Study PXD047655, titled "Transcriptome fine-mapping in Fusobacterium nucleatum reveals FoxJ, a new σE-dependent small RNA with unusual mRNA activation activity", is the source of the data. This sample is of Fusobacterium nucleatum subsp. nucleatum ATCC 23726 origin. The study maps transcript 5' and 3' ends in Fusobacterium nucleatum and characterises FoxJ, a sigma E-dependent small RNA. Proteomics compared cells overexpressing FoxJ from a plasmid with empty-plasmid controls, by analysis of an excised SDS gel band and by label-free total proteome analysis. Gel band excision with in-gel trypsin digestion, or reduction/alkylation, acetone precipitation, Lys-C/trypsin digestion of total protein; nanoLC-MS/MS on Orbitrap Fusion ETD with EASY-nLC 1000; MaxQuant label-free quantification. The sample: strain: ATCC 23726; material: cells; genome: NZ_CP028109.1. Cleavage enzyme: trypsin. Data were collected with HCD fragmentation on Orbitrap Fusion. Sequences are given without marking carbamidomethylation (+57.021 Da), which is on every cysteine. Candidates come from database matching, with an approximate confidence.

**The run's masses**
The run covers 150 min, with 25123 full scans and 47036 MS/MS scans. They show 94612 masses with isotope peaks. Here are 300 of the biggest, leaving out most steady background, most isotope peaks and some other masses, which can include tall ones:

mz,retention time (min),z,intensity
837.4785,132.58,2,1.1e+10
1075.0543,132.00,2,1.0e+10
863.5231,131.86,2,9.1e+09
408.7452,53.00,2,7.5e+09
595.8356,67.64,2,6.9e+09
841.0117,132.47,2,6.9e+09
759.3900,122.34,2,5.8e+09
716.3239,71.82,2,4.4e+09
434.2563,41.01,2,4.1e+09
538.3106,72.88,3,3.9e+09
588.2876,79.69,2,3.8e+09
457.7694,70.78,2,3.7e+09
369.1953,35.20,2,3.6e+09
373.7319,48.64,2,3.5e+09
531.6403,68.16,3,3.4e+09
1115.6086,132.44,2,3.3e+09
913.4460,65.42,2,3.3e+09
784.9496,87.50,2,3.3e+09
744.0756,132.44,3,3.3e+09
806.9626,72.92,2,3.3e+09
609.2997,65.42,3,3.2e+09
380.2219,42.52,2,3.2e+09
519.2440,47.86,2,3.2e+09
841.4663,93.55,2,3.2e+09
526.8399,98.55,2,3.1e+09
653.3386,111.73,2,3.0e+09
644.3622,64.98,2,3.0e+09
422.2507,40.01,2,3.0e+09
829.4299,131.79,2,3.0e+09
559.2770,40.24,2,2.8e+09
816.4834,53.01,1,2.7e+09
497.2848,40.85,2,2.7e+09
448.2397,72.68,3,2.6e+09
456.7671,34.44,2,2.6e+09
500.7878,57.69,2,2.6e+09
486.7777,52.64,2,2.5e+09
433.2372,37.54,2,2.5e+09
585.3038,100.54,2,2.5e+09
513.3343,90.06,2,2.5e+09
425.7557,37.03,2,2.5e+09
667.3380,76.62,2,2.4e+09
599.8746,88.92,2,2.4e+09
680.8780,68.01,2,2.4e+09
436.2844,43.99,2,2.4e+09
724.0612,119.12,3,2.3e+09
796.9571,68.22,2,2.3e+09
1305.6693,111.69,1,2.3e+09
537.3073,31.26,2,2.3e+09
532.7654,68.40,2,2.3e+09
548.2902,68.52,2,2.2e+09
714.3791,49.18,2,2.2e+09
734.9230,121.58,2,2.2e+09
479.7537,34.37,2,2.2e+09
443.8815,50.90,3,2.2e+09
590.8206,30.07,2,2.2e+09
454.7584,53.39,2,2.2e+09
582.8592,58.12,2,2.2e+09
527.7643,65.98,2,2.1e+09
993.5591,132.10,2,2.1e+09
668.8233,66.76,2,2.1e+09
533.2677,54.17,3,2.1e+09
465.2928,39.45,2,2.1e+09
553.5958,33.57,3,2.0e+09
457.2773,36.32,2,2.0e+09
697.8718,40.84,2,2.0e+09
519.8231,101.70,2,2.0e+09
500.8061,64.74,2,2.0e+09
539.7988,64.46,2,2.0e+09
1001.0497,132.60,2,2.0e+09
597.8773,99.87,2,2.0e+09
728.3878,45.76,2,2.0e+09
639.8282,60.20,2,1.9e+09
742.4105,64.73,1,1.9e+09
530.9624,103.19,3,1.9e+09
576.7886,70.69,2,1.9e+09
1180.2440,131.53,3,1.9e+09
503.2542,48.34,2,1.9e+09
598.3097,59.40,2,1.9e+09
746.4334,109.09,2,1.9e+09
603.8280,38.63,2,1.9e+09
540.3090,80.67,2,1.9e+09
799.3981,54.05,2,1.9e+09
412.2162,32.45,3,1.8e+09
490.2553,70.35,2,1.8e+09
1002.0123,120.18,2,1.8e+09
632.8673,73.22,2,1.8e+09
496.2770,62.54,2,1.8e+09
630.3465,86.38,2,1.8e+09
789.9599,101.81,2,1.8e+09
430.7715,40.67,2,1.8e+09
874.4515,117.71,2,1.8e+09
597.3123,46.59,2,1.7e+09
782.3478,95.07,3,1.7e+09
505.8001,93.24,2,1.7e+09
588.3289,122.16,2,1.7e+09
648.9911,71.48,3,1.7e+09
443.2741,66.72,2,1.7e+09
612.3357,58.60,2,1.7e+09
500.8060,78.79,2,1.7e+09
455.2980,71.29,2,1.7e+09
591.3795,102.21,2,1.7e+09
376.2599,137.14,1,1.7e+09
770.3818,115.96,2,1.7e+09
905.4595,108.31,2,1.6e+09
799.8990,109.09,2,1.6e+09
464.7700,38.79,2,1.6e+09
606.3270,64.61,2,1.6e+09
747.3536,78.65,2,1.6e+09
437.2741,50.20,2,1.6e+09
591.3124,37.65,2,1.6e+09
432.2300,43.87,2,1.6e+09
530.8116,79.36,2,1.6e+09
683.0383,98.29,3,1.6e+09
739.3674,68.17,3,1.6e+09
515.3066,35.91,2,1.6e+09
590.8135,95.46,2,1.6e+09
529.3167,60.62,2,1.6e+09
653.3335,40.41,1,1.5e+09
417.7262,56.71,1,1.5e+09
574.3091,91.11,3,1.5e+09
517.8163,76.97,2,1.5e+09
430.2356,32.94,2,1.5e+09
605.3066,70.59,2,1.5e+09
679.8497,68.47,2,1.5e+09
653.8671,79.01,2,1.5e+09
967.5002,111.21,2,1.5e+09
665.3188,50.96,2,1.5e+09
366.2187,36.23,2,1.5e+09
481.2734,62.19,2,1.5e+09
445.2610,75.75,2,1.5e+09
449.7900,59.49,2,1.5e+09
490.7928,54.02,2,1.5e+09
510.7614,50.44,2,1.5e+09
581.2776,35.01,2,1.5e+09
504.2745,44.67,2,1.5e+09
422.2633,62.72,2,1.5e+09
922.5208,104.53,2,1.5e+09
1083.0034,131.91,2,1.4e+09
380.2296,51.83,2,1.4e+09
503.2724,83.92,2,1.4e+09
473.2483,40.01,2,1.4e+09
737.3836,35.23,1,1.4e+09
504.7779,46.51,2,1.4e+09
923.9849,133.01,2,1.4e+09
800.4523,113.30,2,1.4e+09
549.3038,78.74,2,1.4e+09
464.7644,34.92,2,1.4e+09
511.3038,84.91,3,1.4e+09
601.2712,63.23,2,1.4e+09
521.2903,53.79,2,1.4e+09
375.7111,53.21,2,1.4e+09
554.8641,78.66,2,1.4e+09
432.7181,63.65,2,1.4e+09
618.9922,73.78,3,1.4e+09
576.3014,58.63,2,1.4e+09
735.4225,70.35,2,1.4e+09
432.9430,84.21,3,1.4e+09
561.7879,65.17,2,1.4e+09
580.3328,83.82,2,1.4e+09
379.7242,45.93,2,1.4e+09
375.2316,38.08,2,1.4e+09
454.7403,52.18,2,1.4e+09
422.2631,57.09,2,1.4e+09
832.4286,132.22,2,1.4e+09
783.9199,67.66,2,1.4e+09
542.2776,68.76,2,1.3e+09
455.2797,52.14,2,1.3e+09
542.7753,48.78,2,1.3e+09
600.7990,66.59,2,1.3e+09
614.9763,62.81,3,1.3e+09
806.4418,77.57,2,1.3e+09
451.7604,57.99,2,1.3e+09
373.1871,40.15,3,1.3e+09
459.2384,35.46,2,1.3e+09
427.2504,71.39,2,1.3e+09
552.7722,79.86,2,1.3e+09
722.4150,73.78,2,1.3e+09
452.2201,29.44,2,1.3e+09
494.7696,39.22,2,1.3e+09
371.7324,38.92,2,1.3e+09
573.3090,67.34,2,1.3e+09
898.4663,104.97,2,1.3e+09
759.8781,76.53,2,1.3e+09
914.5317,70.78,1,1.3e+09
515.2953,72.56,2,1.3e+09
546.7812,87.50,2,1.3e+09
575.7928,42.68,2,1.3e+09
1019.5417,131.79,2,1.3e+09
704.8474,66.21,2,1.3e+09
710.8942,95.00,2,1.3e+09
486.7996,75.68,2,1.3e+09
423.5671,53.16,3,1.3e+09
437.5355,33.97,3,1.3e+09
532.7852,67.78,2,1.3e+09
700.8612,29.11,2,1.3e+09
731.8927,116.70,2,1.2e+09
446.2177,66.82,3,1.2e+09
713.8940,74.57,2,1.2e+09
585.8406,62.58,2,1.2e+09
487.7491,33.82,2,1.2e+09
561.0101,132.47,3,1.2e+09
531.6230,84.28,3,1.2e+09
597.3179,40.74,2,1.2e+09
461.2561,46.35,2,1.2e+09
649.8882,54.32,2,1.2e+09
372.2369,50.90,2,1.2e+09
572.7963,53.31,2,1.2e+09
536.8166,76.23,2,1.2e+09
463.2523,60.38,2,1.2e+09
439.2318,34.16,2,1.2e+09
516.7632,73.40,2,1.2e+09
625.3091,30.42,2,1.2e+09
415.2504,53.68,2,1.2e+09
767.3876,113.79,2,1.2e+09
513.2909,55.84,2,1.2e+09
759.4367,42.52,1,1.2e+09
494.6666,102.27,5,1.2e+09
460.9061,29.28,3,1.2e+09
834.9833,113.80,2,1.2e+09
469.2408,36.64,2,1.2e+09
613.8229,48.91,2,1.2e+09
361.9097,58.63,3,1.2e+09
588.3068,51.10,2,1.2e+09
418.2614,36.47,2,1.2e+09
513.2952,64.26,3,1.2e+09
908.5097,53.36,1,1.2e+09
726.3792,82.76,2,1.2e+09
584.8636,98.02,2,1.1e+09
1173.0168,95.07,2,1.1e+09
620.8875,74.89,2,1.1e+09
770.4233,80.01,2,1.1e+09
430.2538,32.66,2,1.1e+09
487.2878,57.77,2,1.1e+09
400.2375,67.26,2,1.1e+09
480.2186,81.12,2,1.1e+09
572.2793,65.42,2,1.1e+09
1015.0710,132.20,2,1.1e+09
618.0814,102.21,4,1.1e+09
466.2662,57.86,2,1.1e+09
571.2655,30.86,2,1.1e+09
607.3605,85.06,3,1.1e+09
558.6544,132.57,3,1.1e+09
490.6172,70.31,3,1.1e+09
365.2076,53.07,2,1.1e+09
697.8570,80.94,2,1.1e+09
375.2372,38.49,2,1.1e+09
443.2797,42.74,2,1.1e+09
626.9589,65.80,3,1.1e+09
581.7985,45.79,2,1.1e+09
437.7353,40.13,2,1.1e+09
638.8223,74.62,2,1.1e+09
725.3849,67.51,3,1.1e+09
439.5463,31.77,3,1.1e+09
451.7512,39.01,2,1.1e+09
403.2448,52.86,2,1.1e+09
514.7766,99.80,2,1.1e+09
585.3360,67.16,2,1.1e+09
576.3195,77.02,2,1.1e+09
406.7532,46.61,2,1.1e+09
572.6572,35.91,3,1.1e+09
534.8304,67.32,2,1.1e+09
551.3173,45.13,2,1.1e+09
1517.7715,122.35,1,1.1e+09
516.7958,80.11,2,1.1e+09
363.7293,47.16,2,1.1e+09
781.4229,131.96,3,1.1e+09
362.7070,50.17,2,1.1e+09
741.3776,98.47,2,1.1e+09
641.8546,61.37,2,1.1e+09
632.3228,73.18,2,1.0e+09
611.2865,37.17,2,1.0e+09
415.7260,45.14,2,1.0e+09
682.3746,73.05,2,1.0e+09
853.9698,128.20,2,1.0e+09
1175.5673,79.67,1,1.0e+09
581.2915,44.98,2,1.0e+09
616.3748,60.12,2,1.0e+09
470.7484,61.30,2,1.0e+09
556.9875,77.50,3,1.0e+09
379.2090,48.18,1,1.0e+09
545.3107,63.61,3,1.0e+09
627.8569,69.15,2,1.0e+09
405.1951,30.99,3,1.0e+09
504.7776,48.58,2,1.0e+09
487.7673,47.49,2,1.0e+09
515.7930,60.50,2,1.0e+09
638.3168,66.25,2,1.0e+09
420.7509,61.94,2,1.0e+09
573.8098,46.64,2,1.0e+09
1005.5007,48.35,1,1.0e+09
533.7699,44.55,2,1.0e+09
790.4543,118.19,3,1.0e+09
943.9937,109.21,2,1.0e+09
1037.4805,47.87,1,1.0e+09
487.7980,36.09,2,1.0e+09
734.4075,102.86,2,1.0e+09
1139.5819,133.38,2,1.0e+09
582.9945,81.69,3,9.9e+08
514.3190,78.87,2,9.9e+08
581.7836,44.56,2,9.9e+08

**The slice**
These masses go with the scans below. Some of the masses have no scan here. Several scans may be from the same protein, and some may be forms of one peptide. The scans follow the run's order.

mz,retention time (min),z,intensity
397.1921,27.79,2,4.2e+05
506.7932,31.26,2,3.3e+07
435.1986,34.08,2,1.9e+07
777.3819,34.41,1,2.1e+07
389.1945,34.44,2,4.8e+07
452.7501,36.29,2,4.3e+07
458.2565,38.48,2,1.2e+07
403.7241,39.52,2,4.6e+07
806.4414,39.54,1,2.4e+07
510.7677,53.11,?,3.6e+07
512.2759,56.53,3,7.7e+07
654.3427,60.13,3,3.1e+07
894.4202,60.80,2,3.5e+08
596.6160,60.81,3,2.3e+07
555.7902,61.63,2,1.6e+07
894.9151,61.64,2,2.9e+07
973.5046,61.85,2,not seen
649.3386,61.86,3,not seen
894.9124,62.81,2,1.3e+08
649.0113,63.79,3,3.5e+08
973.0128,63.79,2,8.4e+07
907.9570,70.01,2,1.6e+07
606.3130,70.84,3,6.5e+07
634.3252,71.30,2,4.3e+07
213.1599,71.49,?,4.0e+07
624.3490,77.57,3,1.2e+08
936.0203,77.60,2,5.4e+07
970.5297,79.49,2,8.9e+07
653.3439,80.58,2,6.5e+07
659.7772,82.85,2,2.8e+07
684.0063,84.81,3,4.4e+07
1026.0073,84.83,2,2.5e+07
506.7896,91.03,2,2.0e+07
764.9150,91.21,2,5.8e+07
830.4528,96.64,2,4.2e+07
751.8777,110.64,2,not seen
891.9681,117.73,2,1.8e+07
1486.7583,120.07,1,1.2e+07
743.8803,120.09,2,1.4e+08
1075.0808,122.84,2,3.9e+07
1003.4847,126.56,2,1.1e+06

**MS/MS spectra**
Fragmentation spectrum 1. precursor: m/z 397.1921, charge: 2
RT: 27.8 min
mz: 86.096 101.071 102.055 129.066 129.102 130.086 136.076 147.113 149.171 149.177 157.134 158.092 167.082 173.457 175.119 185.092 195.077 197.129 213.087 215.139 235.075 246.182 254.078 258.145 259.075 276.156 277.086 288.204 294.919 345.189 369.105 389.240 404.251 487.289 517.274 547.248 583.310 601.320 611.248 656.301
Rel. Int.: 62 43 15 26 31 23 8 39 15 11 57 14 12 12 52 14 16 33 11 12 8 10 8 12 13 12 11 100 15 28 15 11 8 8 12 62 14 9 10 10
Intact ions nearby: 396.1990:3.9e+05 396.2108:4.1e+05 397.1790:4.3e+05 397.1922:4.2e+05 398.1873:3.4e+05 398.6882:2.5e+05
Best candidate: GAEM(+15.99)LEK
Confidence in the match: 0.99
Interpreted peaks:
* 86.096 = imm. L/I
* 101.071 = a(2)
* 102.055 = imm. E
* 129.066 = b(2)
* 129.102 = y(1)-H2O
* 130.086 = y(1)-NH3
* 147.113 = y(1)
* 258.145 = y(2)-H2O
* 276.156 = y(2)
* 389.240 = y(3)
* 601.320 = y(5)-CH4SO

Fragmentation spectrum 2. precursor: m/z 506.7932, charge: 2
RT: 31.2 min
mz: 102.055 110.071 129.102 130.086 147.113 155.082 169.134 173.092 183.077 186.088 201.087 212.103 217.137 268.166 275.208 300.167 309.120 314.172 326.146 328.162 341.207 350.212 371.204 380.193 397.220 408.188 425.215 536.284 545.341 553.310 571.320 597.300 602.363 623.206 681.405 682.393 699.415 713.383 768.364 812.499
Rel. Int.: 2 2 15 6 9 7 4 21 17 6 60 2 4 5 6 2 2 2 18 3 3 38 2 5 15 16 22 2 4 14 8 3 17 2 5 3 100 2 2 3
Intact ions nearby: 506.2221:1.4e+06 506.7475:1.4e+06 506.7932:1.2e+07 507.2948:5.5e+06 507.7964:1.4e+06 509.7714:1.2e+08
Best candidate: EAIPGGNVKK
Confidence in the match: 0.99
Interpreted peaks:
* 102.055 = a(1)
* 129.102 = y(1)-H2O
* 130.086 = y(1)-NH3
* 147.113 = y(1)
* 155.082 = internal PG
* 173.092 = a(2)
* 183.077 = b(2)-H2O
* 201.087 = b(2)
* 212.103 = internal PGG
* 268.166 = internal IPG
* 275.208 = y(2)
* 314.172 = b(3)
* 326.146 = internal PGGN
* 328.162 = internal GGNV
* 350.212 = y(7)++
* 425.215 = internal PGGNV
* 545.341 = y(5)
* 553.310 = internal PGGNVK
* 602.363 = y(6)
* 682.393 = y(7)-NH3
* 699.415 = y(7)
* 812.499 = y(8)

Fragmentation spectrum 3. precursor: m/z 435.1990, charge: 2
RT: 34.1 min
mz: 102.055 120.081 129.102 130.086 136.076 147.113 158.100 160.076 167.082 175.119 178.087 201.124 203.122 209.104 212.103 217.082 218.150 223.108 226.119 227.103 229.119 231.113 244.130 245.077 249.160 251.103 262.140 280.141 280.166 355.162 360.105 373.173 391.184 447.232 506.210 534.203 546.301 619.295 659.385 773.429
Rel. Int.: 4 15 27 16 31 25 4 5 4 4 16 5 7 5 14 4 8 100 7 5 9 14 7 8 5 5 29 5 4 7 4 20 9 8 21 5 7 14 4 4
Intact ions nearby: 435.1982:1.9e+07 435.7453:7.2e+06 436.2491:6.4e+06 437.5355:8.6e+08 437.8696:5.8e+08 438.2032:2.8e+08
Best candidate: SYIDEDK
Confidence in the match: 0.95
Interpreted peaks:
* 102.055 = imm. E
* 129.102 = y(1)-H2O
* 130.086 = y(1)-NH3
* 136.076 = imm. Y
* 147.113 = y(1)
* 201.124 = internal ID-CO
* 217.082 = internal DE-CO
* 223.108 = a(2)
* 229.119 = internal ID
* 244.130 = y(2)-H2O
* 245.077 = internal DE
* 251.103 = b(2)
* 262.140 = y(2)
* 360.105 = internal DED
* 373.173 = y(3)-H2O
* 391.184 = y(3)
* 506.210 = y(4)
* 619.295 = y(5)

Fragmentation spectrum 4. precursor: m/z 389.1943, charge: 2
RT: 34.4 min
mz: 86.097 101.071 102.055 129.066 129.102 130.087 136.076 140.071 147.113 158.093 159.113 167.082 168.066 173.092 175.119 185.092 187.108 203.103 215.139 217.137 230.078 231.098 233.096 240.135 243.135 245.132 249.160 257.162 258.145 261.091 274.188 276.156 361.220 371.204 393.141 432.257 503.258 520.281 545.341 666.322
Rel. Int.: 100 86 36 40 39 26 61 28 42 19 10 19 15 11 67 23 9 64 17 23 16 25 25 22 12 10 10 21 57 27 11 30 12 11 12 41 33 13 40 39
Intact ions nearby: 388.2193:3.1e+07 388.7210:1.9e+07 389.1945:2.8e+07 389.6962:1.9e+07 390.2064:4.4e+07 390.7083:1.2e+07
Against scan 1, this peptide measures about 16.00 Da lighter. Recurring here: that scan's b(2), y(1) and y(2).
Best candidate: GAEMLEK
Confidence in the match: 0.95
Interpreted peaks:
* 86.097 = imm. L/I
* 101.071 = a(2)
* 102.055 = imm. E
* 129.066 = b(2)
* 129.102 = y(1)-H2O
* 130.087 = y(1)-NH3
* 147.113 = y(1)
* 258.145 = y(2)-H2O
* 276.156 = y(2)
* 503.258 = y(4)-NH3
* 520.281 = y(4)

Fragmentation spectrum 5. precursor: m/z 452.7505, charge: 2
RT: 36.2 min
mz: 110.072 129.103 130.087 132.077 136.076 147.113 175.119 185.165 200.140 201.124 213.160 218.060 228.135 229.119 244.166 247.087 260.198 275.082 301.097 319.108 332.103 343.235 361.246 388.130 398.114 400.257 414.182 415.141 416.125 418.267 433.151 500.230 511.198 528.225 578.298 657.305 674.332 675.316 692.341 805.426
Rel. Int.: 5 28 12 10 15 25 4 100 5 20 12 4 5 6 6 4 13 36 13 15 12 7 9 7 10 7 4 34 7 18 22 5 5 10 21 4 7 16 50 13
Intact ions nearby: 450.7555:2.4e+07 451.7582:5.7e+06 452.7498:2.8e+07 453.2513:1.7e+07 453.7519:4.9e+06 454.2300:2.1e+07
Best candidate: VINCGTIK
Confidence in the match: 0.99
Interpreted peaks:
* 129.103 = y(1)-H2O
* 130.087 = y(1)-NH3
* 147.113 = y(1)
* 185.165 = a(2)
* 200.140 = internal IN-CO
* 201.124 = y(4)-NH3++
* 213.160 = b(2)
* 218.060 = internal CG
* 228.135 = internal IN
* 247.087 = internal NC-CO
* 260.198 = y(2)
* 275.082 = internal NC
* 301.097 = internal CGT-H2O
* 319.108 = internal CGT
* 332.103 = internal NCG
* 343.235 = y(3)-H2O
* 361.246 = y(3)
* 400.257 = y(4)-H2O
* 418.267 = y(4)
* 433.151 = internal NCGT
* 578.298 = y(5)
* 674.332 = y(6)-H2O
* 675.316 = y(6)-NH3
* 692.341 = y(6)
* 805.426 = y(7)

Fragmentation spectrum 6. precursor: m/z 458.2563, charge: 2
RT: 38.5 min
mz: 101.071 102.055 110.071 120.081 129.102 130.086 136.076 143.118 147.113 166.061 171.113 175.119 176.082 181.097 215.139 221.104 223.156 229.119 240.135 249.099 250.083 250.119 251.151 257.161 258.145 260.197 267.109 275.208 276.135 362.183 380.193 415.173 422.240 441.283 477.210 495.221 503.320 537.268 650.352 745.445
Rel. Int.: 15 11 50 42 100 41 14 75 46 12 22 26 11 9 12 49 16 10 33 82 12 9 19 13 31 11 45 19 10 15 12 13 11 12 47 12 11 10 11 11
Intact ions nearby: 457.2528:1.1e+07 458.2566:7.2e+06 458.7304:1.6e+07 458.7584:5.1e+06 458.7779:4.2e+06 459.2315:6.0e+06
Best candidate: NYHILQK
Confidence in the match: 0.80
Interpreted peaks:
* 101.071 = imm. Q
* 110.071 = imm. H
* 129.102 = y(1)-H2O
* 130.086 = y(1)-NH3
* 136.076 = imm. Y
* 147.113 = y(1)
* 250.119 = a(2)
* 257.161 = y(2)-H2O
* 258.145 = y(2)-NH3
* 415.173 = b(3)
Looks chimeric with: EHLDFQK (2+, m/z 458.73): b(2) 267.109, b(3) 380.193, y(3) 422.240, b(4) 495.221, y(4) 537.268, y(5) 650.352

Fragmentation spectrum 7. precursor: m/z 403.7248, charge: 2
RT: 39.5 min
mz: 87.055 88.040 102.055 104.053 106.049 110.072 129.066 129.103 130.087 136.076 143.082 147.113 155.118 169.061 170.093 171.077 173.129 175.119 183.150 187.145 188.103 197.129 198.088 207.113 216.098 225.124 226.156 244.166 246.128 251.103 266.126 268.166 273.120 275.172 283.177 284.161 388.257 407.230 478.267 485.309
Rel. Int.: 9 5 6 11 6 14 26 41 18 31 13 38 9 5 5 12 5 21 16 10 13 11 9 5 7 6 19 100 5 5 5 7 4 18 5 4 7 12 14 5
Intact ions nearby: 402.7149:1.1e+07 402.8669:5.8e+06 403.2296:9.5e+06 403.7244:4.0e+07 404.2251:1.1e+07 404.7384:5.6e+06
Best candidate: NTIAYPK
Confidence in the match: 0.99
Interpreted peaks:
* 87.055 = a(1)
* 129.103 = y(1)-H2O
* 130.087 = y(1)-NH3
* 136.076 = imm. Y
* 147.113 = y(1)
* 188.103 = a(2)
* 198.088 = b(2)-H2O
* 216.098 = b(2)
* 226.156 = y(2)-H2O
* 244.166 = y(2)
* 407.230 = y(3)
* 478.267 = y(4)

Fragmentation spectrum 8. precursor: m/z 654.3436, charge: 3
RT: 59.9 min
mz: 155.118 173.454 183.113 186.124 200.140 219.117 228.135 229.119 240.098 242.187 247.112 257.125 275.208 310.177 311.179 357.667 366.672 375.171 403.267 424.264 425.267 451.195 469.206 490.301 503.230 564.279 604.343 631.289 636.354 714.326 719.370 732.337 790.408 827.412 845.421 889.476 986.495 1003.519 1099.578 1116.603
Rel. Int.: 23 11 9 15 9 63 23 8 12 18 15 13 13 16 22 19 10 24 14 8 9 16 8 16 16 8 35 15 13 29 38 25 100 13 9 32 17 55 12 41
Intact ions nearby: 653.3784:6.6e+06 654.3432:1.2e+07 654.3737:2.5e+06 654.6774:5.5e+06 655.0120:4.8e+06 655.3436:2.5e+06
Best candidate: M(+15.99)VQQQTILNVADNSGAKK
Confidence in the match: 0.99
Interpreted peaks:
* 183.113 = b(2)-CH4SO
* 200.140 = internal AK
* 219.117 = a(2)
* 228.135 = internal VQ
* 247.112 = b(2)
* 257.125 = internal QQ
* 275.208 = y(2)
* 375.171 = b(3)
* 403.267 = y(4)
* 490.301 = y(5)
* 503.230 = b(4)
* 604.343 = y(6)
* 631.289 = b(5)
* 714.326 = b(6)-H2O
* 719.370 = y(7)
* 732.337 = b(6)
* 790.408 = y(8)
* 827.412 = b(7)-H2O
* 845.421 = b(7)
* 889.476 = y(9)
* 986.495 = y(10)-NH3
* 1003.519 = y(10)
* 1099.578 = y(11)-NH3
* 1116.603 = y(11)

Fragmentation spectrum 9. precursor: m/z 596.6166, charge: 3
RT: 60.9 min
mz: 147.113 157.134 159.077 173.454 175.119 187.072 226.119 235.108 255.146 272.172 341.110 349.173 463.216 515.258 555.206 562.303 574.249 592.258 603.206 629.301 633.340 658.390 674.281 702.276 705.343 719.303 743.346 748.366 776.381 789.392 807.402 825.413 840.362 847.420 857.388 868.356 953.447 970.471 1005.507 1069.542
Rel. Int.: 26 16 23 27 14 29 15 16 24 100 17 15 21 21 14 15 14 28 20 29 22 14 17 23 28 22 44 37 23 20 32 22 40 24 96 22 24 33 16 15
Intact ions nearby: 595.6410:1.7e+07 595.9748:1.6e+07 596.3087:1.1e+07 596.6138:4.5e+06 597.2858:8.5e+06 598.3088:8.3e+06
Best candidate: FDDNAGVVINNNNEPR
Confidence in the match: 0.99
Interpreted peaks:
* 175.119 = y(1)
* 235.108 = a(2)
* 255.146 = y(2)-NH3
* 272.172 = y(2)
* 515.258 = y(4)
* 603.206 = b(6)-NH3
* 629.301 = y(5)
* 702.276 = b(7)-NH3
* 719.303 = b(7)
* 743.346 = y(6)
* 840.362 = y(7)-NH3
* 857.388 = y(7)
* 953.447 = y(8)-NH3
* 970.471 = y(8)
* 1069.542 = y(9)
Looks chimeric with: IIAHTDSSIAAIENSDK (3+, m/z 595.64): y(1) 147.113, y(3) 349.173, y(4) 463.216, y(5) 592.258, y(6) 705.343, y(7) 776.381, b(8) 825.413, y(8) 847.420

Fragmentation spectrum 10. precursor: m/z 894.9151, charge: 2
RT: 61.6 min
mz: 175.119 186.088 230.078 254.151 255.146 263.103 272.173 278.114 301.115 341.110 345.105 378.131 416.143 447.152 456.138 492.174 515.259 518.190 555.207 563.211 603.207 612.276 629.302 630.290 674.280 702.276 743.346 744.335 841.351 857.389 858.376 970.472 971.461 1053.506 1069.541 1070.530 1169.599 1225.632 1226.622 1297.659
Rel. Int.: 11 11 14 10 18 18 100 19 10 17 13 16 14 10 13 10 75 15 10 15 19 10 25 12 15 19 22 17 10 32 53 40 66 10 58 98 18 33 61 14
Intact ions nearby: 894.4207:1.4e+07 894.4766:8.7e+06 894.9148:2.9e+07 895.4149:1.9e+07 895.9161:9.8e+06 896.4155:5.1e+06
Best candidate: FDDNAGVVIN(+0.98)NNNEPR
Confidence in the match: 0.35
Other possibilities: FDDNAGVVINN(+0.98)NNEPR 0.30; FDDNAGVVINNN(+0.98)NEPR 0.30
Interpreted peaks for the leading candidate:
* 175.119 = y(1)
* 186.088 = internal NA
* 230.078 = internal DN
* 255.146 = y(2)-NH3
* 263.103 = b(2)
* 272.173 = y(2)
* 301.115 = internal DNA
* 345.105 = internal DDN
* 378.131 = b(3)
* 416.143 = internal DDNA
* 492.174 = b(4)
* 515.259 = y(4)
* 563.211 = b(5)
* 603.207 = b(6)-NH3
* 612.276 = y(5)-NH3
* 629.302 = y(5)
* 702.276 = b(7)-NH3
* 743.346 = y(6)
* 841.351 = y(7)-NH3
* 858.376 = y(7)
* 971.461 = y(8)
* 1053.506 = y(9)-NH3
* 1070.530 = y(9)
* 1169.599 = y(10)
* 1226.622 = y(11)
* 1297.659 = y(12)

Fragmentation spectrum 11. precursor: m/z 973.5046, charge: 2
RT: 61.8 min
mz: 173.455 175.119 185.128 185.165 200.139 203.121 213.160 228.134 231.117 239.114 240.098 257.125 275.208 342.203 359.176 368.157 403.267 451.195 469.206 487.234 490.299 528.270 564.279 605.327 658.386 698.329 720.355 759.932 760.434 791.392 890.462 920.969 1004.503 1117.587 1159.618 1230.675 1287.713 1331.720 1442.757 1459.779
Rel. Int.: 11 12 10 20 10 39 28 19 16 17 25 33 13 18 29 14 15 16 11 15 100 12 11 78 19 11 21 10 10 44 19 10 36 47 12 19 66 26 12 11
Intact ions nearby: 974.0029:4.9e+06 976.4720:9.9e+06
Against scan 8, the neutral mass is about 15.01 Da lighter. Recurring here: that scan's y(2), y(4) and y(5).
Best candidate: MVQQQTILNVADN(+0.98)SGAKK
Confidence in the match: 0.99
Interpreted peaks:
* 200.139 = internal AK
* 203.121 = a(2)
* 228.134 = internal VQ
* 231.117 = b(2)
* 257.125 = internal QQ
* 275.208 = y(2)
* 359.176 = b(3)
* 403.267 = y(4)
* 487.234 = b(4)
* 490.299 = y(5)
* 605.327 = y(6)
* 698.329 = b(6)-H2O
* 720.355 = y(7)
* 791.392 = y(8)
* 890.462 = y(9)
* 1004.503 = y(10)
* 1117.587 = y(11)
* 1230.675 = y(12)
* 1331.720 = y(13)
* 1442.757 = y(14)-NH3
* 1459.779 = y(14)

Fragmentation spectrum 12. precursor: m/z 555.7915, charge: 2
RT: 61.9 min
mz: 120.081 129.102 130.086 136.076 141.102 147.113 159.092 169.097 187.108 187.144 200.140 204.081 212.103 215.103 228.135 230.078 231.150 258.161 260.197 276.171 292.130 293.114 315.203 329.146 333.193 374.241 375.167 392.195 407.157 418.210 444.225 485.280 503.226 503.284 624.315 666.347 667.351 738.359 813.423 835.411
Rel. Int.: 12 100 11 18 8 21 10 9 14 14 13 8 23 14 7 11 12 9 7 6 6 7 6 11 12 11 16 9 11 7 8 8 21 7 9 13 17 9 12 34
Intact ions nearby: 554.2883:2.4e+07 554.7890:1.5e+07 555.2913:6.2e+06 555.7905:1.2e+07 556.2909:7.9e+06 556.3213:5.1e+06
Best candidate: KFPNYQWK
Confidence in the match: 0.99
Interpreted peaks:
* 120.081 = imm. F
* 129.102 = y(1)-H2O
* 130.086 = y(1)-NH3
* 136.076 = imm. Y
* 147.113 = y(1)
* 159.092 = imm. W
* 258.161 = b(2)-H2O
* 276.171 = b(2)
* 333.193 = y(2)
* 375.167 = internal PNY
* 418.210 = y(6)++
* 444.225 = y(3)-NH3
* 503.226 = internal PNYQ
* 624.315 = y(4)
* 738.359 = y(5)
* 835.411 = y(6)

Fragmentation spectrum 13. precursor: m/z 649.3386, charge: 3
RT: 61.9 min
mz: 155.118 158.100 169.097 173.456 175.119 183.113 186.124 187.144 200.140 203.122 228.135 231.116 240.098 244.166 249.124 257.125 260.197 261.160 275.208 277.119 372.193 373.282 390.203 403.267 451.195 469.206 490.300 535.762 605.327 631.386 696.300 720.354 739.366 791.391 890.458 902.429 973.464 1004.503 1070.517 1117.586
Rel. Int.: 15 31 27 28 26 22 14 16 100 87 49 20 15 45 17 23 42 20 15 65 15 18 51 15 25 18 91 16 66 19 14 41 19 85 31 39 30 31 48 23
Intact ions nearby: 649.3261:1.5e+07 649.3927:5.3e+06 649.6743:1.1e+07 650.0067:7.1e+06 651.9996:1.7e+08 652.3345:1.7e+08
The same neutral mass as scan 11, in a different charge state and at about the same time. Recurring here: that scan's y(4), y(5), y(6), y(7), y(8), y(9), y(10) and y(11).
Best candidate: MVQQQTILNVADN(+0.98)SGAKK
Confidence in the match: 0.99
Interpreted peaks:
* 203.122 = a(2)
* 231.116 = b(2)
* 275.208 = y(2)
* 403.267 = y(4)
* 490.300 = y(5)
* 605.327 = y(6)
* 720.354 = y(7)
* 791.391 = y(8)
* 890.458 = y(9)
* 1004.503 = y(10)
* 1117.586 = y(11)

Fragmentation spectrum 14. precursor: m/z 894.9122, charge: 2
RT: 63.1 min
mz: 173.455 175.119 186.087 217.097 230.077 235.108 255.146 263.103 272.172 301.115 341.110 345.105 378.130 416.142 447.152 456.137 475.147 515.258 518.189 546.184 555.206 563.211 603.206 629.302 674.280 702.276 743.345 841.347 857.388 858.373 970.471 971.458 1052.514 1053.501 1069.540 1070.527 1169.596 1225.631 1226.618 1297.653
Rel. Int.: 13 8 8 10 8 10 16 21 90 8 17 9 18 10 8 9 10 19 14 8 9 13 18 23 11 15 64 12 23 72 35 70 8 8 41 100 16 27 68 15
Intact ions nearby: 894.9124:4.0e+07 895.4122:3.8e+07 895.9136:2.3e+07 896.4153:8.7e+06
Against scan 9, this peptide measures about 0.98 Da heavier. The peaks in common include scan 9's y(1), y(2), y(4), y(5) and y(6). Moved by the same mass: scan 9's y(7) to 858.373, y(8) to 971.458, y(9) to 1070.527.
Best candidate: FDDNAGVVIN(+0.98)NNNEPR
Confidence in the match: 0.95
Interpreted peaks:
* 175.119 = y(1)
* 186.087 = internal NA
* 230.077 = internal DN
* 235.108 = a(2)
* 255.146 = y(2)-NH3
* 263.103 = b(2)
* 272.172 = y(2)
* 301.115 = internal DNA
* 345.105 = internal DDN
* 378.130 = b(3)
* 416.142 = internal DDNA
* 475.147 = b(4)-NH3
* 515.258 = y(4)
* 546.184 = b(5)-NH3
* 563.211 = b(5)
* 603.206 = b(6)-NH3
* 629.302 = y(5)
* 702.276 = b(7)-NH3
* 743.345 = y(6)
* 841.347 = y(7)-NH3
* 858.373 = y(7)
* 971.458 = y(8)
* 1052.514 = y(9)-H2O
* 1053.501 = y(9)-NH3
* 1070.527 = y(9)
* 1169.596 = y(10)
* 1226.618 = y(11)
* 1297.653 = y(12)

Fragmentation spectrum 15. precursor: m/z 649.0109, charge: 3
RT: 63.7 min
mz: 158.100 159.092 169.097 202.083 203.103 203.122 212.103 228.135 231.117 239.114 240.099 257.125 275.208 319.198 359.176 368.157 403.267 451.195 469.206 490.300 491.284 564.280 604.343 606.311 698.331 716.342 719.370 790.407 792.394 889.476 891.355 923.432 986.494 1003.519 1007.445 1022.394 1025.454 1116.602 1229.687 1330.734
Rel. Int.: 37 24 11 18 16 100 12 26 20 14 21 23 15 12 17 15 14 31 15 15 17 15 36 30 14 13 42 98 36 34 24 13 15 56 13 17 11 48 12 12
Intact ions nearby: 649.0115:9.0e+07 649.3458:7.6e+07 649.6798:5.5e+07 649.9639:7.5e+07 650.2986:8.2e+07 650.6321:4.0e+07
Against scan 13, the neutral mass is about 0.98 Da lighter. Shared peaks include scan 13's b(2), y(2), y(4) and y(5). Moved by the same mass: scan 13's y(6) to 604.343, y(7) to 719.370, y(8) to 790.407, y(9) to 889.476, y(10) to 1003.519.
Best candidate: MVQQQTILNVADNSGAKK
Confidence in the match: 0.99
Interpreted peaks:
* 202.083 = internal NS
* 203.122 = a(2)
* 228.135 = internal VQ
* 231.117 = b(2)
* 257.125 = internal QQ
* 275.208 = y(2)
* 359.176 = b(3)
* 403.267 = y(4)
* 490.300 = y(5)
* 604.343 = y(6)
* 698.331 = b(6)-H2O
* 716.342 = b(6)
* 719.370 = y(7)
* 790.407 = y(8)
* 889.476 = y(9)
* 986.494 = y(10)-NH3
* 1003.519 = y(10)
* 1116.602 = y(11)
* 1229.687 = y(12)
* 1330.734 = y(13)
Looks chimeric with: TEELHQDTAMWDTATAK (3+, m/z 649.96): y(3) 319.198, y(5) 491.284, y(6) 606.311, y(7) 792.394, y(8) 923.432, b(9) 1025.454

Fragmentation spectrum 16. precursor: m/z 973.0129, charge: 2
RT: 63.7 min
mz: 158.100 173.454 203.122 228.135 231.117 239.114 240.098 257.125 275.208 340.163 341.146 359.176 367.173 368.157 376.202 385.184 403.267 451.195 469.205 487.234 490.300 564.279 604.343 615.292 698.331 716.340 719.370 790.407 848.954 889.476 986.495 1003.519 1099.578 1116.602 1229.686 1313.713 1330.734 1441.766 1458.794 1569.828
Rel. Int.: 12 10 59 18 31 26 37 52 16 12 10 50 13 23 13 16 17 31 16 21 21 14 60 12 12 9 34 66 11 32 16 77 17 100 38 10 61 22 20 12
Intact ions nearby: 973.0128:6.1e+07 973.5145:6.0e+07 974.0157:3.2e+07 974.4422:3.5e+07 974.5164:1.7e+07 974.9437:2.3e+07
The same neutral mass as scan 15, at another charge and at about the same time. Recurring here: scan 15's y(6), y(7), y(8), y(9), y(10), y(11), y(12) and y(13).
Best candidate: MVQQQTILNVADNSGAKK
Confidence in the match: 0.99
Interpreted peaks:
* 203.122 = a(2)
* 228.135 = internal VQ
* 231.117 = b(2)
* 257.125 = internal QQ
* 275.208 = y(2)
* 359.176 = b(3)
* 385.184 = internal QQQ
* 403.267 = y(4)
* 487.234 = b(4)
* 490.300 = y(5)
* 604.343 = y(6)
* 615.292 = b(5)
* 698.331 = b(6)-H2O
* 716.340 = b(6)
* 719.370 = y(7)
* 790.407 = y(8)
* 848.954 = y(16)-H2O++
* 889.476 = y(9)
* 986.495 = y(10)-NH3
* 1003.519 = y(10)
* 1099.578 = y(11)-NH3
* 1116.602 = y(11)
* 1229.686 = y(12)
* 1313.713 = y(13)-NH3
* 1330.734 = y(13)
* 1441.766 = y(14)-NH3
* 1458.794 = y(14)
* 1569.828 = y(15)-NH3

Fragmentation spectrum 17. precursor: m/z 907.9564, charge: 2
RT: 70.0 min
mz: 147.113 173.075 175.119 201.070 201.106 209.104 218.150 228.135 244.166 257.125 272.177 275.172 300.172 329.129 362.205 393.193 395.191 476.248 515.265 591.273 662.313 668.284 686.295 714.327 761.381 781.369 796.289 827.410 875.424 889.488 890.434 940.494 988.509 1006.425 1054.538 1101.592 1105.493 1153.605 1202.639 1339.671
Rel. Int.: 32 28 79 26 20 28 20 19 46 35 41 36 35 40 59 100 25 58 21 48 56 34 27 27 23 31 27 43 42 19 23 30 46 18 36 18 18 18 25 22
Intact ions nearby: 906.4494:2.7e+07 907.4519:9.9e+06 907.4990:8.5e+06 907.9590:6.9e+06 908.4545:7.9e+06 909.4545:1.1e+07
Best candidate: no confident match

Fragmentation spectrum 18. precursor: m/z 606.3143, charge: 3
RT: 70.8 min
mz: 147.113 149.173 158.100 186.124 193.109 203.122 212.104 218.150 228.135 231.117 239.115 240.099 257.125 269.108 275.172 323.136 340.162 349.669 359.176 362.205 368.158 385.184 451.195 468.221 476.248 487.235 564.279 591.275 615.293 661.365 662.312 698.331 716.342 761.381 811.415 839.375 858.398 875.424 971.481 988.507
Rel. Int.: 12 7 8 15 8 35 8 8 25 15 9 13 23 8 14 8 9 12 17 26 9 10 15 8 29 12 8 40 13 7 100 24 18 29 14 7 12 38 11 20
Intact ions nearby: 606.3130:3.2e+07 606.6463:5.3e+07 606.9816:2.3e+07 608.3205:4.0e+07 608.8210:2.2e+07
Relative to scan 15, the neutral mass is about 128.09 Da lighter. The peaks in common include that scan's b(2), b(3) and b(6). Shifted by that mass: scan 15's y(2) to 147.113 (y(1) here), y(4) to 275.172 (y(3) here), y(5) to 362.205 (y(4) here), y(6) to 476.248 (y(5) here), y(7) to 591.275 (y(6) here).
Best candidate: MVQQQTILNVADNSGAK
Confidence in the match: 0.99
Interpreted peaks:
* 147.113 = y(1)
* 203.122 = a(2)
* 218.150 = y(2)
* 228.135 = internal VQ
* 231.117 = b(2)
* 257.125 = internal QQ
* 275.172 = y(3)
* 359.176 = b(3)
* 362.205 = y(4)
* 385.184 = internal QQQ
* 476.248 = y(5)
* 487.235 = b(4)
* 591.275 = y(6)
* 615.293 = b(5)
* 662.312 = y(7)
* 698.331 = b(6)-H2O
* 716.342 = b(6)
* 761.381 = y(8)
* 811.415 = b(7)-H2O
* 858.398 = y(9)-NH3
* 875.424 = y(9)
* 971.481 = y(10)-NH3
* 988.507 = y(10)

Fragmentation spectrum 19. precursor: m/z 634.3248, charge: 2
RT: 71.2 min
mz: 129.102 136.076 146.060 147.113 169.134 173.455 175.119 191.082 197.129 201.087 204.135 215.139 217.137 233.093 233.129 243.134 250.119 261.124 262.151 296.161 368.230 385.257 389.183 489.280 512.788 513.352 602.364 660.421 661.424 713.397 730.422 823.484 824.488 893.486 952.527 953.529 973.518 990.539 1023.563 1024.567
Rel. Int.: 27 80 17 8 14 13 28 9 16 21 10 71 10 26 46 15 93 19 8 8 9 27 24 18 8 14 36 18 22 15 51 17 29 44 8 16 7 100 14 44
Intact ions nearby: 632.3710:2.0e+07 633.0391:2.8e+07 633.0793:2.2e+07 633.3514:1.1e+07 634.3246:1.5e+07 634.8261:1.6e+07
Best candidate: NYPYQLNISR
Confidence in the match: 0.99
Interpreted peaks:
* 136.076 = imm. Y
* 175.119 = y(1)
* 233.129 = internal YP-CO
* 250.119 = a(2)
* 261.124 = internal YP
* 262.151 = y(2)
* 389.183 = internal PYQ
* 489.280 = y(4)
* 602.364 = y(5)
* 713.397 = y(6)-NH3
* 730.422 = y(6)
* 893.486 = y(7)
* 973.518 = y(8)-NH3
* 990.539 = y(8)
Looks chimeric with: EIAEYFKPIR (2+, m/z 633.35): b(2) 243.134, y(3) 385.257, y(4) 513.352, y(5) 660.421, y(6) 823.484, y(7) 952.527, y(8) 1023.563

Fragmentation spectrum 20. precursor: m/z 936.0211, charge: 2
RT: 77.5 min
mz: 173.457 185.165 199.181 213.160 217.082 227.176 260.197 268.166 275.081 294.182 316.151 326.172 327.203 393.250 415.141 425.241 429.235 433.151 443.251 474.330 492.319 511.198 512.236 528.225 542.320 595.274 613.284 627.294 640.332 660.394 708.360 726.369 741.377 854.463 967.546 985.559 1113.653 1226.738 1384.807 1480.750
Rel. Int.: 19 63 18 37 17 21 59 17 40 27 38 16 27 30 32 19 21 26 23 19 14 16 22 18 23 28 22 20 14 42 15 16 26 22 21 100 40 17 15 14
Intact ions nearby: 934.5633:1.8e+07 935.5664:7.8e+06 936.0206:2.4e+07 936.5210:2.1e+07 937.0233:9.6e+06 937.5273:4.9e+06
Relative to scan 5, this peptide measures about 966.54 Da heavier. Shared peaks include scan 5's b(2) and y(2). Moved by the same mass: that scan's y(1) to 1113.653 (y(10) here), y(4) to 1384.807 (y(13) here).
Best candidate: VINCGTIKPLDGETILK
Confidence in the match: 0.99
Interpreted peaks:
* 185.165 = a(2)
* 199.181 = internal IL-CO
* 213.160 = b(2)
* 227.176 = internal IL
* 260.197 = y(2)
* 275.081 = internal NC
* 326.172 = internal PLD
* 327.203 = b(3)
* 433.151 = internal NCGT
* 474.330 = y(4)
* 512.236 = internal PLDGE
* 613.284 = internal PLDGET
* 627.294 = b(6)-H2O
* 660.394 = y(6)
* 741.377 = b(14)-NH3++
* 967.546 = y(9)-H2O
* 985.559 = y(9)
* 1113.653 = y(10)
* 1226.738 = y(11)
* 1384.807 = y(13)
* 1480.750 = b(14)-H2O

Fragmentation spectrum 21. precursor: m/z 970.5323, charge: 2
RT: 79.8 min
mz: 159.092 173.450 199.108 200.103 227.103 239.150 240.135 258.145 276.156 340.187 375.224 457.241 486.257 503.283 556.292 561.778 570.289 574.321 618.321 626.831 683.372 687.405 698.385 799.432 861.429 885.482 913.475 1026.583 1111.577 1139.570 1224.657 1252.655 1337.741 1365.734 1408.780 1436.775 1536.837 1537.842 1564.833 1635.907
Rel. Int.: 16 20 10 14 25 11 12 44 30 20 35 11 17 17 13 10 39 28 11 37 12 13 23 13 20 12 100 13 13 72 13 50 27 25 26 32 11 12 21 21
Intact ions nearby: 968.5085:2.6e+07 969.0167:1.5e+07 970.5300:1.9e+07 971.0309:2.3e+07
Best candidate: no reliable match
Seems to contain ions of: VRAELETNPELLAQVEK (2+, m/z 970.03): y(2) 276.156, y(3) 375.224, y(4) 503.283, y(5) 574.321, y(6) 687.405, b(6) 698.385, b(7) 799.432, b(8) 913.475, y(9) 1026.583, b(10) 1139.570, b(11) 1252.655, b(12) 1365.734, b(13) 1436.775, b(14) 1564.833

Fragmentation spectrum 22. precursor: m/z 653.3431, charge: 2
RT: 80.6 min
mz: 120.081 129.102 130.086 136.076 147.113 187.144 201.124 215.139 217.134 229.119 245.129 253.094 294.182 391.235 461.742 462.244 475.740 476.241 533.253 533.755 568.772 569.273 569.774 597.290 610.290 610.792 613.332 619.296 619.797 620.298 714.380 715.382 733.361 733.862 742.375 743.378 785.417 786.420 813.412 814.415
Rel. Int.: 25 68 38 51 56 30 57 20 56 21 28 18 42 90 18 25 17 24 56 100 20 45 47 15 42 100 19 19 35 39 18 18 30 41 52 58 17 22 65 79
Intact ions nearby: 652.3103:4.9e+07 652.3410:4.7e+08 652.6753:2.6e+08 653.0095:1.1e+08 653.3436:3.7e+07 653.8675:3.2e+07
Best candidate: QAYGEALVELGR
Confidence in the match: 0.60
Interpreted peaks:
* 136.076 = imm. Y
* 733.361 = b(7)
* 814.415 = b(8)-H2O
Looks chimeric with: DIIRDEAHDATLNVPFK (3+, m/z 652.01): y(1) 147.113, b(2) 229.119, y(2) 294.182, y(3) 391.235, b(5) 613.332, b(6) 742.375, b(7) 813.412

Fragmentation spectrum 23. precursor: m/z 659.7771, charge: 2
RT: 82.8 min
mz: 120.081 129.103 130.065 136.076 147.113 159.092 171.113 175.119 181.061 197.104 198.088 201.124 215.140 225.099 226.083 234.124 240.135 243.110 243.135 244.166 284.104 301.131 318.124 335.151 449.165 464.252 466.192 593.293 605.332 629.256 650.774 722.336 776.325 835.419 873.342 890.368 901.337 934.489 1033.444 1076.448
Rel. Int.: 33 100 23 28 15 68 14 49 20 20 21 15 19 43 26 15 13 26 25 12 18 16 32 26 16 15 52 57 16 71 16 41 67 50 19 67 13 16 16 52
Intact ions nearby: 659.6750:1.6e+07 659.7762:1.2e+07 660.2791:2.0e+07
Best candidate: QNWNFYMCR
Confidence in the match: 0.99
Interpreted peaks:
* 120.081 = imm. F
* 136.076 = imm. Y
* 159.092 = imm. W
* 175.119 = y(1)
* 225.099 = b(2)-H2O
* 226.083 = b(2)-NH3
* 243.110 = b(2)
* 301.131 = internal NW
* 318.124 = y(2)-NH3
* 335.151 = y(2)
* 449.165 = y(3)-NH3
* 466.192 = y(3)
* 629.256 = y(4)
* 650.774 = precursor-H2O++
* 776.325 = y(5)
* 873.342 = y(6)-NH3
* 890.368 = y(6)
* 1076.448 = y(7)
Looks chimeric with: STNKPSIGGQAVIEGVMMR (3+, m/z 659.01): y(5) 593.293, y(6) 722.336, y(7) 835.419, y(8) 934.489

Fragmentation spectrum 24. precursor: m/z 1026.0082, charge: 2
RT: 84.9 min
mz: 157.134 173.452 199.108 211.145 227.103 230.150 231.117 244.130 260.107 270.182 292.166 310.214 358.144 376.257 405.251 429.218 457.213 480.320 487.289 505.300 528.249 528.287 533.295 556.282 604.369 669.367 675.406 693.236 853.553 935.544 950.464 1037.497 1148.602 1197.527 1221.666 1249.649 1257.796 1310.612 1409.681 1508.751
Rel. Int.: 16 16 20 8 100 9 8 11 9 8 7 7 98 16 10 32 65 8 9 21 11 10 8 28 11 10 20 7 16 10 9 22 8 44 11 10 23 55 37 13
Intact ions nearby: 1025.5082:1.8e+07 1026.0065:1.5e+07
Best candidate: AIPEMVVLCSCDAVETKK at M+1
Confidence in the match: 0.99
Interpreted peaks:
* 157.134 = a(2)
* 358.144 = internal PEM
* 376.257 = y(3)
* 457.213 = internal PEMV
* 487.289 = y(4)-H2O
* 505.300 = y(4)
* 556.282 = internal PEMVV
* 604.369 = y(5)
* 669.367 = internal PEMVVL
* 675.406 = y(6)
* 950.464 = y(8)
* 1037.497 = y(9)
* 1197.527 = y(10)
* 1310.612 = y(11)
* 1409.681 = y(12)
* 1508.751 = y(13)

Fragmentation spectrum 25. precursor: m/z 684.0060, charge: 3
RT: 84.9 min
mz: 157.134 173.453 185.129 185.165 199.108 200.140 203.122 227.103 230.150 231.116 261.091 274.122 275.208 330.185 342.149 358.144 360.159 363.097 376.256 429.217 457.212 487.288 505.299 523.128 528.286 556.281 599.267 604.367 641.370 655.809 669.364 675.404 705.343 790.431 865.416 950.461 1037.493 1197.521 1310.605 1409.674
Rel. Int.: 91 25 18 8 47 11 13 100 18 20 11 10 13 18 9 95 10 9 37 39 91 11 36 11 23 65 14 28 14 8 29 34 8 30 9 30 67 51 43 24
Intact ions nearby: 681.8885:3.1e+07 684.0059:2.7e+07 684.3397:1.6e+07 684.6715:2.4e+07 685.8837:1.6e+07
Best candidate: AIPEMVVLCSCDAVETKK
Confidence in the match: 0.99
Interpreted peaks:
* 157.134 = a(2)
* 185.129 = b(2)
* 199.108 = internal PE-CO
* 203.122 = internal MV-CO
* 227.103 = internal PE
* 230.150 = internal TK
* 231.116 = internal MV
* 261.091 = internal EM
* 274.122 = internal LC
* 275.208 = y(2)
* 330.185 = internal MVV
* 342.149 = internal EMV-H2O
* 358.144 = internal PEM
* 360.159 = internal EMV
* 363.097 = internal SCD
* 376.256 = y(3)
* 457.212 = internal PEMV
* 487.288 = y(4)-H2O
* 505.299 = y(4)
* 523.128 = internal CSCD
* 556.281 = internal PEMVV
* 599.267 = y(10)++
* 604.367 = y(5)
* 655.809 = y(11)++
* 669.364 = internal PEMVVL
* 675.404 = y(6)
* 705.343 = y(12)++
* 790.431 = y(7)
* 950.461 = y(8)
* 1037.493 = y(9)
* 1197.521 = y(10)
* 1310.605 = y(11)
* 1409.674 = y(12)

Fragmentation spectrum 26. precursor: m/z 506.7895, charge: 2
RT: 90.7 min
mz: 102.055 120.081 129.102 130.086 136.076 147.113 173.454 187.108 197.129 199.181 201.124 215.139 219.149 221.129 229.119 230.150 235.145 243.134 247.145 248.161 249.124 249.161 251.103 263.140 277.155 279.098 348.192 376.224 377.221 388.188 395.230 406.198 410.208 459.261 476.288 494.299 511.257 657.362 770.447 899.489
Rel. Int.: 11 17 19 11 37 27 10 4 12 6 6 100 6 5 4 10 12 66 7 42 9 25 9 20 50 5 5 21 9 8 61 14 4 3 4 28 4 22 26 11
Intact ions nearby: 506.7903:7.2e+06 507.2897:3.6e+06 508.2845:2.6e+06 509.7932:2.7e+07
Best candidate: LELYVFTK
Confidence in the match: 0.99
Interpreted peaks:
* 102.055 = imm. E
* 120.081 = imm. F
* 129.102 = y(1)-H2O
* 130.086 = y(1)-NH3
* 136.076 = imm. Y
* 147.113 = y(1)
* 215.139 = a(2)
* 219.149 = internal VF-CO
* 221.129 = internal FT-CO
* 230.150 = y(2)-H2O
* 235.145 = internal YV-CO
* 243.134 = b(2)
* 247.145 = internal VF
* 248.161 = y(2)
* 249.124 = internal FT
* 249.161 = internal LY-CO
* 263.140 = internal YV
* 277.155 = internal LY
* 348.192 = internal VFT
* 376.224 = internal LYV
* 377.221 = y(3)-H2O
* 388.188 = internal ELY-H2O
* 395.230 = y(3)
* 406.198 = internal ELY
* 410.208 = internal YVF
* 476.288 = y(4)-H2O
* 494.299 = y(4)
* 511.257 = internal YVFT
* 657.362 = y(5)
* 770.447 = y(6)
* 899.489 = y(7)

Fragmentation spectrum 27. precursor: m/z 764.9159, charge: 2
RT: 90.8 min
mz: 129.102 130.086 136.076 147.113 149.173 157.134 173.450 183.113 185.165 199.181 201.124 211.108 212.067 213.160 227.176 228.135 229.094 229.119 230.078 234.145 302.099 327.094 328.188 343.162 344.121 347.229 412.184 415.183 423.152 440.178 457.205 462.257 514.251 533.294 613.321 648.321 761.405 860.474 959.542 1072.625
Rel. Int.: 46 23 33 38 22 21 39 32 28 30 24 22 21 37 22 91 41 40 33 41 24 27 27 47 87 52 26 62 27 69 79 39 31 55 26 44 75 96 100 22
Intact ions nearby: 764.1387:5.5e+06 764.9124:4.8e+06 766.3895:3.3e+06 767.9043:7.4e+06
Best candidate: INNDIVVLDADLSK
Confidence in the match: 0.99
Interpreted peaks:
* 129.102 = y(1)-H2O
* 130.086 = y(1)-NH3
* 147.113 = y(1)
* 183.113 = internal LS-H2O
* 185.165 = internal IV-CO
* 201.124 = internal LS
* 211.108 = b(2)-NH3
* 213.160 = internal IV
* 228.135 = b(2)
* 229.094 = internal NN
* 229.119 = internal DI
* 230.078 = internal ND
* 234.145 = y(2)
* 302.099 = internal DAD
* 328.188 = internal DIV
* 343.162 = internal NDI
* 344.121 = internal NND
* 347.229 = y(3)
* 415.183 = internal LDAD
* 440.178 = b(4)-NH3
* 457.205 = b(4)
* 462.257 = y(4)
* 533.294 = y(5)
* 648.321 = y(6)
* 761.405 = y(7)
* 860.474 = y(8)
* 959.542 = y(9)
* 1072.625 = y(10)

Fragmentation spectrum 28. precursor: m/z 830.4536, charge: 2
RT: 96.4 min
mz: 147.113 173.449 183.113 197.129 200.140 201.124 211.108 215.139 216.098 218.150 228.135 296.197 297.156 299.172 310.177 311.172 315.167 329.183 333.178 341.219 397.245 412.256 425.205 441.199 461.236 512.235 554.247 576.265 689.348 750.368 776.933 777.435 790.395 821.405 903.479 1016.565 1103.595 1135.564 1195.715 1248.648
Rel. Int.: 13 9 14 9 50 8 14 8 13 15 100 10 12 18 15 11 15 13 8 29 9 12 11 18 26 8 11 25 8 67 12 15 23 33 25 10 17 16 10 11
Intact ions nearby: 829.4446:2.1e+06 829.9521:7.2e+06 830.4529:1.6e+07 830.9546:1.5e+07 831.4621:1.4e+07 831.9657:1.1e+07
Best candidate: LNLALSNIAPVEDYK
Confidence in the match: 0.99
Interpreted peaks:
* 147.113 = y(1)
* 183.113 = internal LS-H2O
* 197.129 = internal PV
* 200.140 = a(2)
* 201.124 = internal LS
* 211.108 = b(2)-NH3
* 228.135 = b(2)
* 297.156 = internal LSN-H2O
* 299.172 = internal NLA
* 310.177 = y(2)
* 315.167 = internal LSN
* 341.219 = b(3)
* 412.256 = b(4)
* 425.205 = y(3)
* 441.199 = internal PVED
* 554.247 = y(4)
* 750.368 = y(6)
* 821.405 = y(7)
* 1135.564 = y(10)
* 1248.648 = y(11)
Looks chimeric with: NLTNLSIITIDGADAK (2+, m/z 829.95): y(2) 218.150, b(3) 329.183, y(3) 333.178, y(5) 461.236, y(6) 576.265, y(7) 689.348, y(8) 790.395, y(9) 903.479, y(10) 1016.565, y(11) 1103.595

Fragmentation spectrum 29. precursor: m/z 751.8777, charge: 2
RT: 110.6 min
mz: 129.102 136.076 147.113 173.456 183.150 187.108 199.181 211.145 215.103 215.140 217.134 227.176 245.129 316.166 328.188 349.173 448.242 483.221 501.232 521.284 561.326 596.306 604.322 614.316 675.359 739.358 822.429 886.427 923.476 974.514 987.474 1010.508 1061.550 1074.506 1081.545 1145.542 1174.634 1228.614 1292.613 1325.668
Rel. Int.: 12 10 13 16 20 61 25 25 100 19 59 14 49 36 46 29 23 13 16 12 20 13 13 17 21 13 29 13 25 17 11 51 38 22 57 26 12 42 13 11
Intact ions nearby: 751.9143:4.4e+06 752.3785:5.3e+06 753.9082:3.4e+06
Best candidate: IPFASTFAM(+15.99)FAAGR
Confidence in the match: 0.90
Interpreted peaks:
* 183.150 = a(2)
* 211.145 = b(2)
* 521.284 = y(5)
* 604.322 = y(6)-CH4SO
* 675.359 = y(7)-CH4SO
* 739.358 = y(7)
* 822.429 = y(8)-CH4SO
* 886.427 = y(8)
* 923.476 = y(9)-CH4SO
* 987.474 = y(9)
* 1010.508 = y(10)-CH4SO
* 1074.506 = y(10)
* 1081.545 = y(11)-CH4SO
* 1145.542 = y(11)
* 1228.614 = y(12)-CH4SO
* 1292.613 = y(12)
* 1325.668 = y(13)-CH4SO

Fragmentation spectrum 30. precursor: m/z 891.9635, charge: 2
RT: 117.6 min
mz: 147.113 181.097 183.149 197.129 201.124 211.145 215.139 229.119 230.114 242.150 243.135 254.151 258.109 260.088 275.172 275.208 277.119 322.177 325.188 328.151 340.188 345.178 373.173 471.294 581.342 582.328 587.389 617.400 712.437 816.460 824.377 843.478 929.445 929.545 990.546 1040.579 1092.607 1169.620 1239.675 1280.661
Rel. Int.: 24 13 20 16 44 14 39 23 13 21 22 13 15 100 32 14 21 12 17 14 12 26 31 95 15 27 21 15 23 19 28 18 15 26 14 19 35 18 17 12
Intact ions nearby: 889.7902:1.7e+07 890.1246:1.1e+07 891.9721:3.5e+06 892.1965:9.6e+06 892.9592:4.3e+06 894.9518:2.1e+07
Best candidate: unidentified

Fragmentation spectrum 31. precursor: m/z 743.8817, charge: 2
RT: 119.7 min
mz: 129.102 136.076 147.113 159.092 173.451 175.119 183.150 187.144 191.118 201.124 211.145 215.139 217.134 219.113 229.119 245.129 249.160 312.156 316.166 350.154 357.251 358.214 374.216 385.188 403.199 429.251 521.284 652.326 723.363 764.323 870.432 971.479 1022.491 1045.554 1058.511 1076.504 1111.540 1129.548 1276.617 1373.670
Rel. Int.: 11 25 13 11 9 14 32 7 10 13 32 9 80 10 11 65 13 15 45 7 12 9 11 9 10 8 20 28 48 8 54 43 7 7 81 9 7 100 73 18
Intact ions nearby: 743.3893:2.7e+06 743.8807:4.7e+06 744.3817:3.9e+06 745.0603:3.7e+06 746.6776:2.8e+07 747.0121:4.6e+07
Against scan 29, this peptide measures about 15.99 Da lighter. The peaks in common include scan 29's b(2) and y(5). Moved by the same mass: that scan's y(7) to 723.363, y(8) to 870.432, y(9) to 971.479, y(10) to 1058.511, y(11) to 1129.548.
Best candidate: IPFASTFAMFAAGR
Confidence in the match: 0.99
Interpreted peaks:
* 175.119 = y(1)
* 183.150 = a(2)
* 191.118 = internal FA-CO
* 211.145 = b(2)
* 217.134 = internal PF-CO
* 219.113 = internal FA
* 245.129 = internal PF
* 316.166 = internal PFA
* 350.154 = internal FAM
* 358.214 = b(3)
* 374.216 = y(4)
* 403.199 = internal PFAS
* 429.251 = b(4)
* 521.284 = y(5)
* 652.326 = y(6)
* 723.363 = y(7)
* 870.432 = y(8)
* 971.479 = y(9)
* 1058.511 = y(10)
* 1111.540 = y(11)-H2O
* 1129.548 = y(11)
* 1276.617 = y(12)
* 1373.670 = y(13)

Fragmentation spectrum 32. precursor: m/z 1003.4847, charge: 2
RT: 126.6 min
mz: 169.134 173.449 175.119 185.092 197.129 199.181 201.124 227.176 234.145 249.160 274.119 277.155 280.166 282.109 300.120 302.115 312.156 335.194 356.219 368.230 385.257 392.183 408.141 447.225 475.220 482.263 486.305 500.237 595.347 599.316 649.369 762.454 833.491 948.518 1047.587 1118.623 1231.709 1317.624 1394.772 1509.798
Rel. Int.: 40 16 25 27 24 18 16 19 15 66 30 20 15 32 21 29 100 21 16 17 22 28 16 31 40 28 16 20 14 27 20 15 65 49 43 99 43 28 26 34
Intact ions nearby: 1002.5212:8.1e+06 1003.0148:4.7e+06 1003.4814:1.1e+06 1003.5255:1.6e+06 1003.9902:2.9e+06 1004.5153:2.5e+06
Best candidate: YIDPSISDIYEDIFTSK
Confidence in the match: 0.90
Interpreted peaks:
* 234.145 = y(2)
* 249.160 = a(2)
* 277.155 = b(2)
* 335.194 = y(3)
* 392.183 = b(3)
* 482.263 = y(4)
* 595.347 = y(5)
* 1317.624 = y(11)

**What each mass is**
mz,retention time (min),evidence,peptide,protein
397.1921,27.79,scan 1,GAEM(+15.99)LEK,tkt2
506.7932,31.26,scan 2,EAIPGGNVKK,rplN
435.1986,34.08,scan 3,SYIDEDK,Putative TIGR01619 family protein (D5RAA3)
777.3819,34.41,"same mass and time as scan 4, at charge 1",GAEMLEK,tkt2
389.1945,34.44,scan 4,GAEMLEK,tkt2
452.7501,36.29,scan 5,VINCGTIK,tkt2
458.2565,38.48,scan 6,NYHILQK (uncertain),"Rad50/SbcC-type AAA domain-containing protein (D5RDD6), if the peptide is right"
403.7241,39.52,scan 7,NTIAYPK,tkt2
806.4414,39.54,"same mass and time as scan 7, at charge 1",NTIAYPK,tkt2
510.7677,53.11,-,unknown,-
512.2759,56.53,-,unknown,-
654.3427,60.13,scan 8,M(+15.99)VQQQTILNVADNSGAKK,rplN
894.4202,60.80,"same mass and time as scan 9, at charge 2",FDDNAGVVINNNNEPR,rplN
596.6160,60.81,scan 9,FDDNAGVVINNNNEPR,rplN
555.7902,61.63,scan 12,KFPNYQWK,Putative TIGR01619 family protein (D5RAA3)
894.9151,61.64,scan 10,FDDNAGVVIN(+0.98)NNNEPR (site uncertain),rplN
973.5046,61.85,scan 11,MVQQQTILNVADN(+0.98)SGAKK,rplN
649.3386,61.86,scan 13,MVQQQTILNVADN(+0.98)SGAKK,rplN
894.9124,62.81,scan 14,FDDNAGVVIN(+0.98)NNNEPR,rplN
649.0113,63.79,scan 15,MVQQQTILNVADNSGAKK,rplN
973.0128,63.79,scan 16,MVQQQTILNVADNSGAKK,rplN
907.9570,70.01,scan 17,unknown,-
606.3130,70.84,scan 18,MVQQQTILNVADNSGAK,rplN
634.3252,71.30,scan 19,NYPYQLNISR,Putative TIGR01619 family protein (D5RAA3)
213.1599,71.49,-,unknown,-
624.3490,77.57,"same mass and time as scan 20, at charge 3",VINCGTIKPLDGETILK,tkt2
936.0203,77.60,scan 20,VINCGTIKPLDGETILK,tkt2
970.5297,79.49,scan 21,unknown,-
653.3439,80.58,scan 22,QAYGEALVELGR (uncertain),"tkt2, if the peptide is right"
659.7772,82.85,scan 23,QNWNFYMCR,Putative TIGR01619 family protein (D5RAA3)
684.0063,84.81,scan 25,AIPEMVVLCSCDAVETKK,tkt2
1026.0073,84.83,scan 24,AIPEMVVLCSCDAVETKK at M+1,tkt2
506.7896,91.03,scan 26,LELYVFTK,Putative TIGR01619 family protein (D5RAA3)
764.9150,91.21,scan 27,INNDIVVLDADLSK,tkt2
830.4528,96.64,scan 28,LNLALSNIAPVEDYK,Putative TIGR01619 family protein (D5RAA3)
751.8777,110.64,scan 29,IPFASTFAM(+15.99)FAAGR,tkt2
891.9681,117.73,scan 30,unknown,-
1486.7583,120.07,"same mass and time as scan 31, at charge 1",IPFASTFAMFAAGR,tkt2
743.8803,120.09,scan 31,IPFASTFAMFAAGR,tkt2
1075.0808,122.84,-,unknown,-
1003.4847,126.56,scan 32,YIDPSISDIYEDIFTSK,Rad50/SbcC-type AAA domain-containing protein (D5RDD6)

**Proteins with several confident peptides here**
- Scans 1, 4, 5, 7, 20, 24, 25, 27, 29 and 31: 7 peptides of Transketolase, pyridine binding domain protein (tkt2, D5RFZ1). These scans cover residues 20-33, 71-84, 91-97, 129-146, 219-235 and 286-292 of its 309 residues. Scan 22 may belong here too.
- Scans 2, 8, 9, 10, 11, 13, 14, 15, 16 and 18: 4 peptides of Large ribosomal subunit protein uL14 (rplN, Q8RIG5). These scans cover residues 1-18, 45-54 and 79-94 of its 122 residues.
- Scans 3, 12, 19, 23, 26 and 28: 6 peptides of Putative TIGR01619 family protein (HMPREF0397_0138, D5RAA3). These scans cover residues 13-21, 31-45, 99-106, 121-135 and 213-222 of its 258 residues.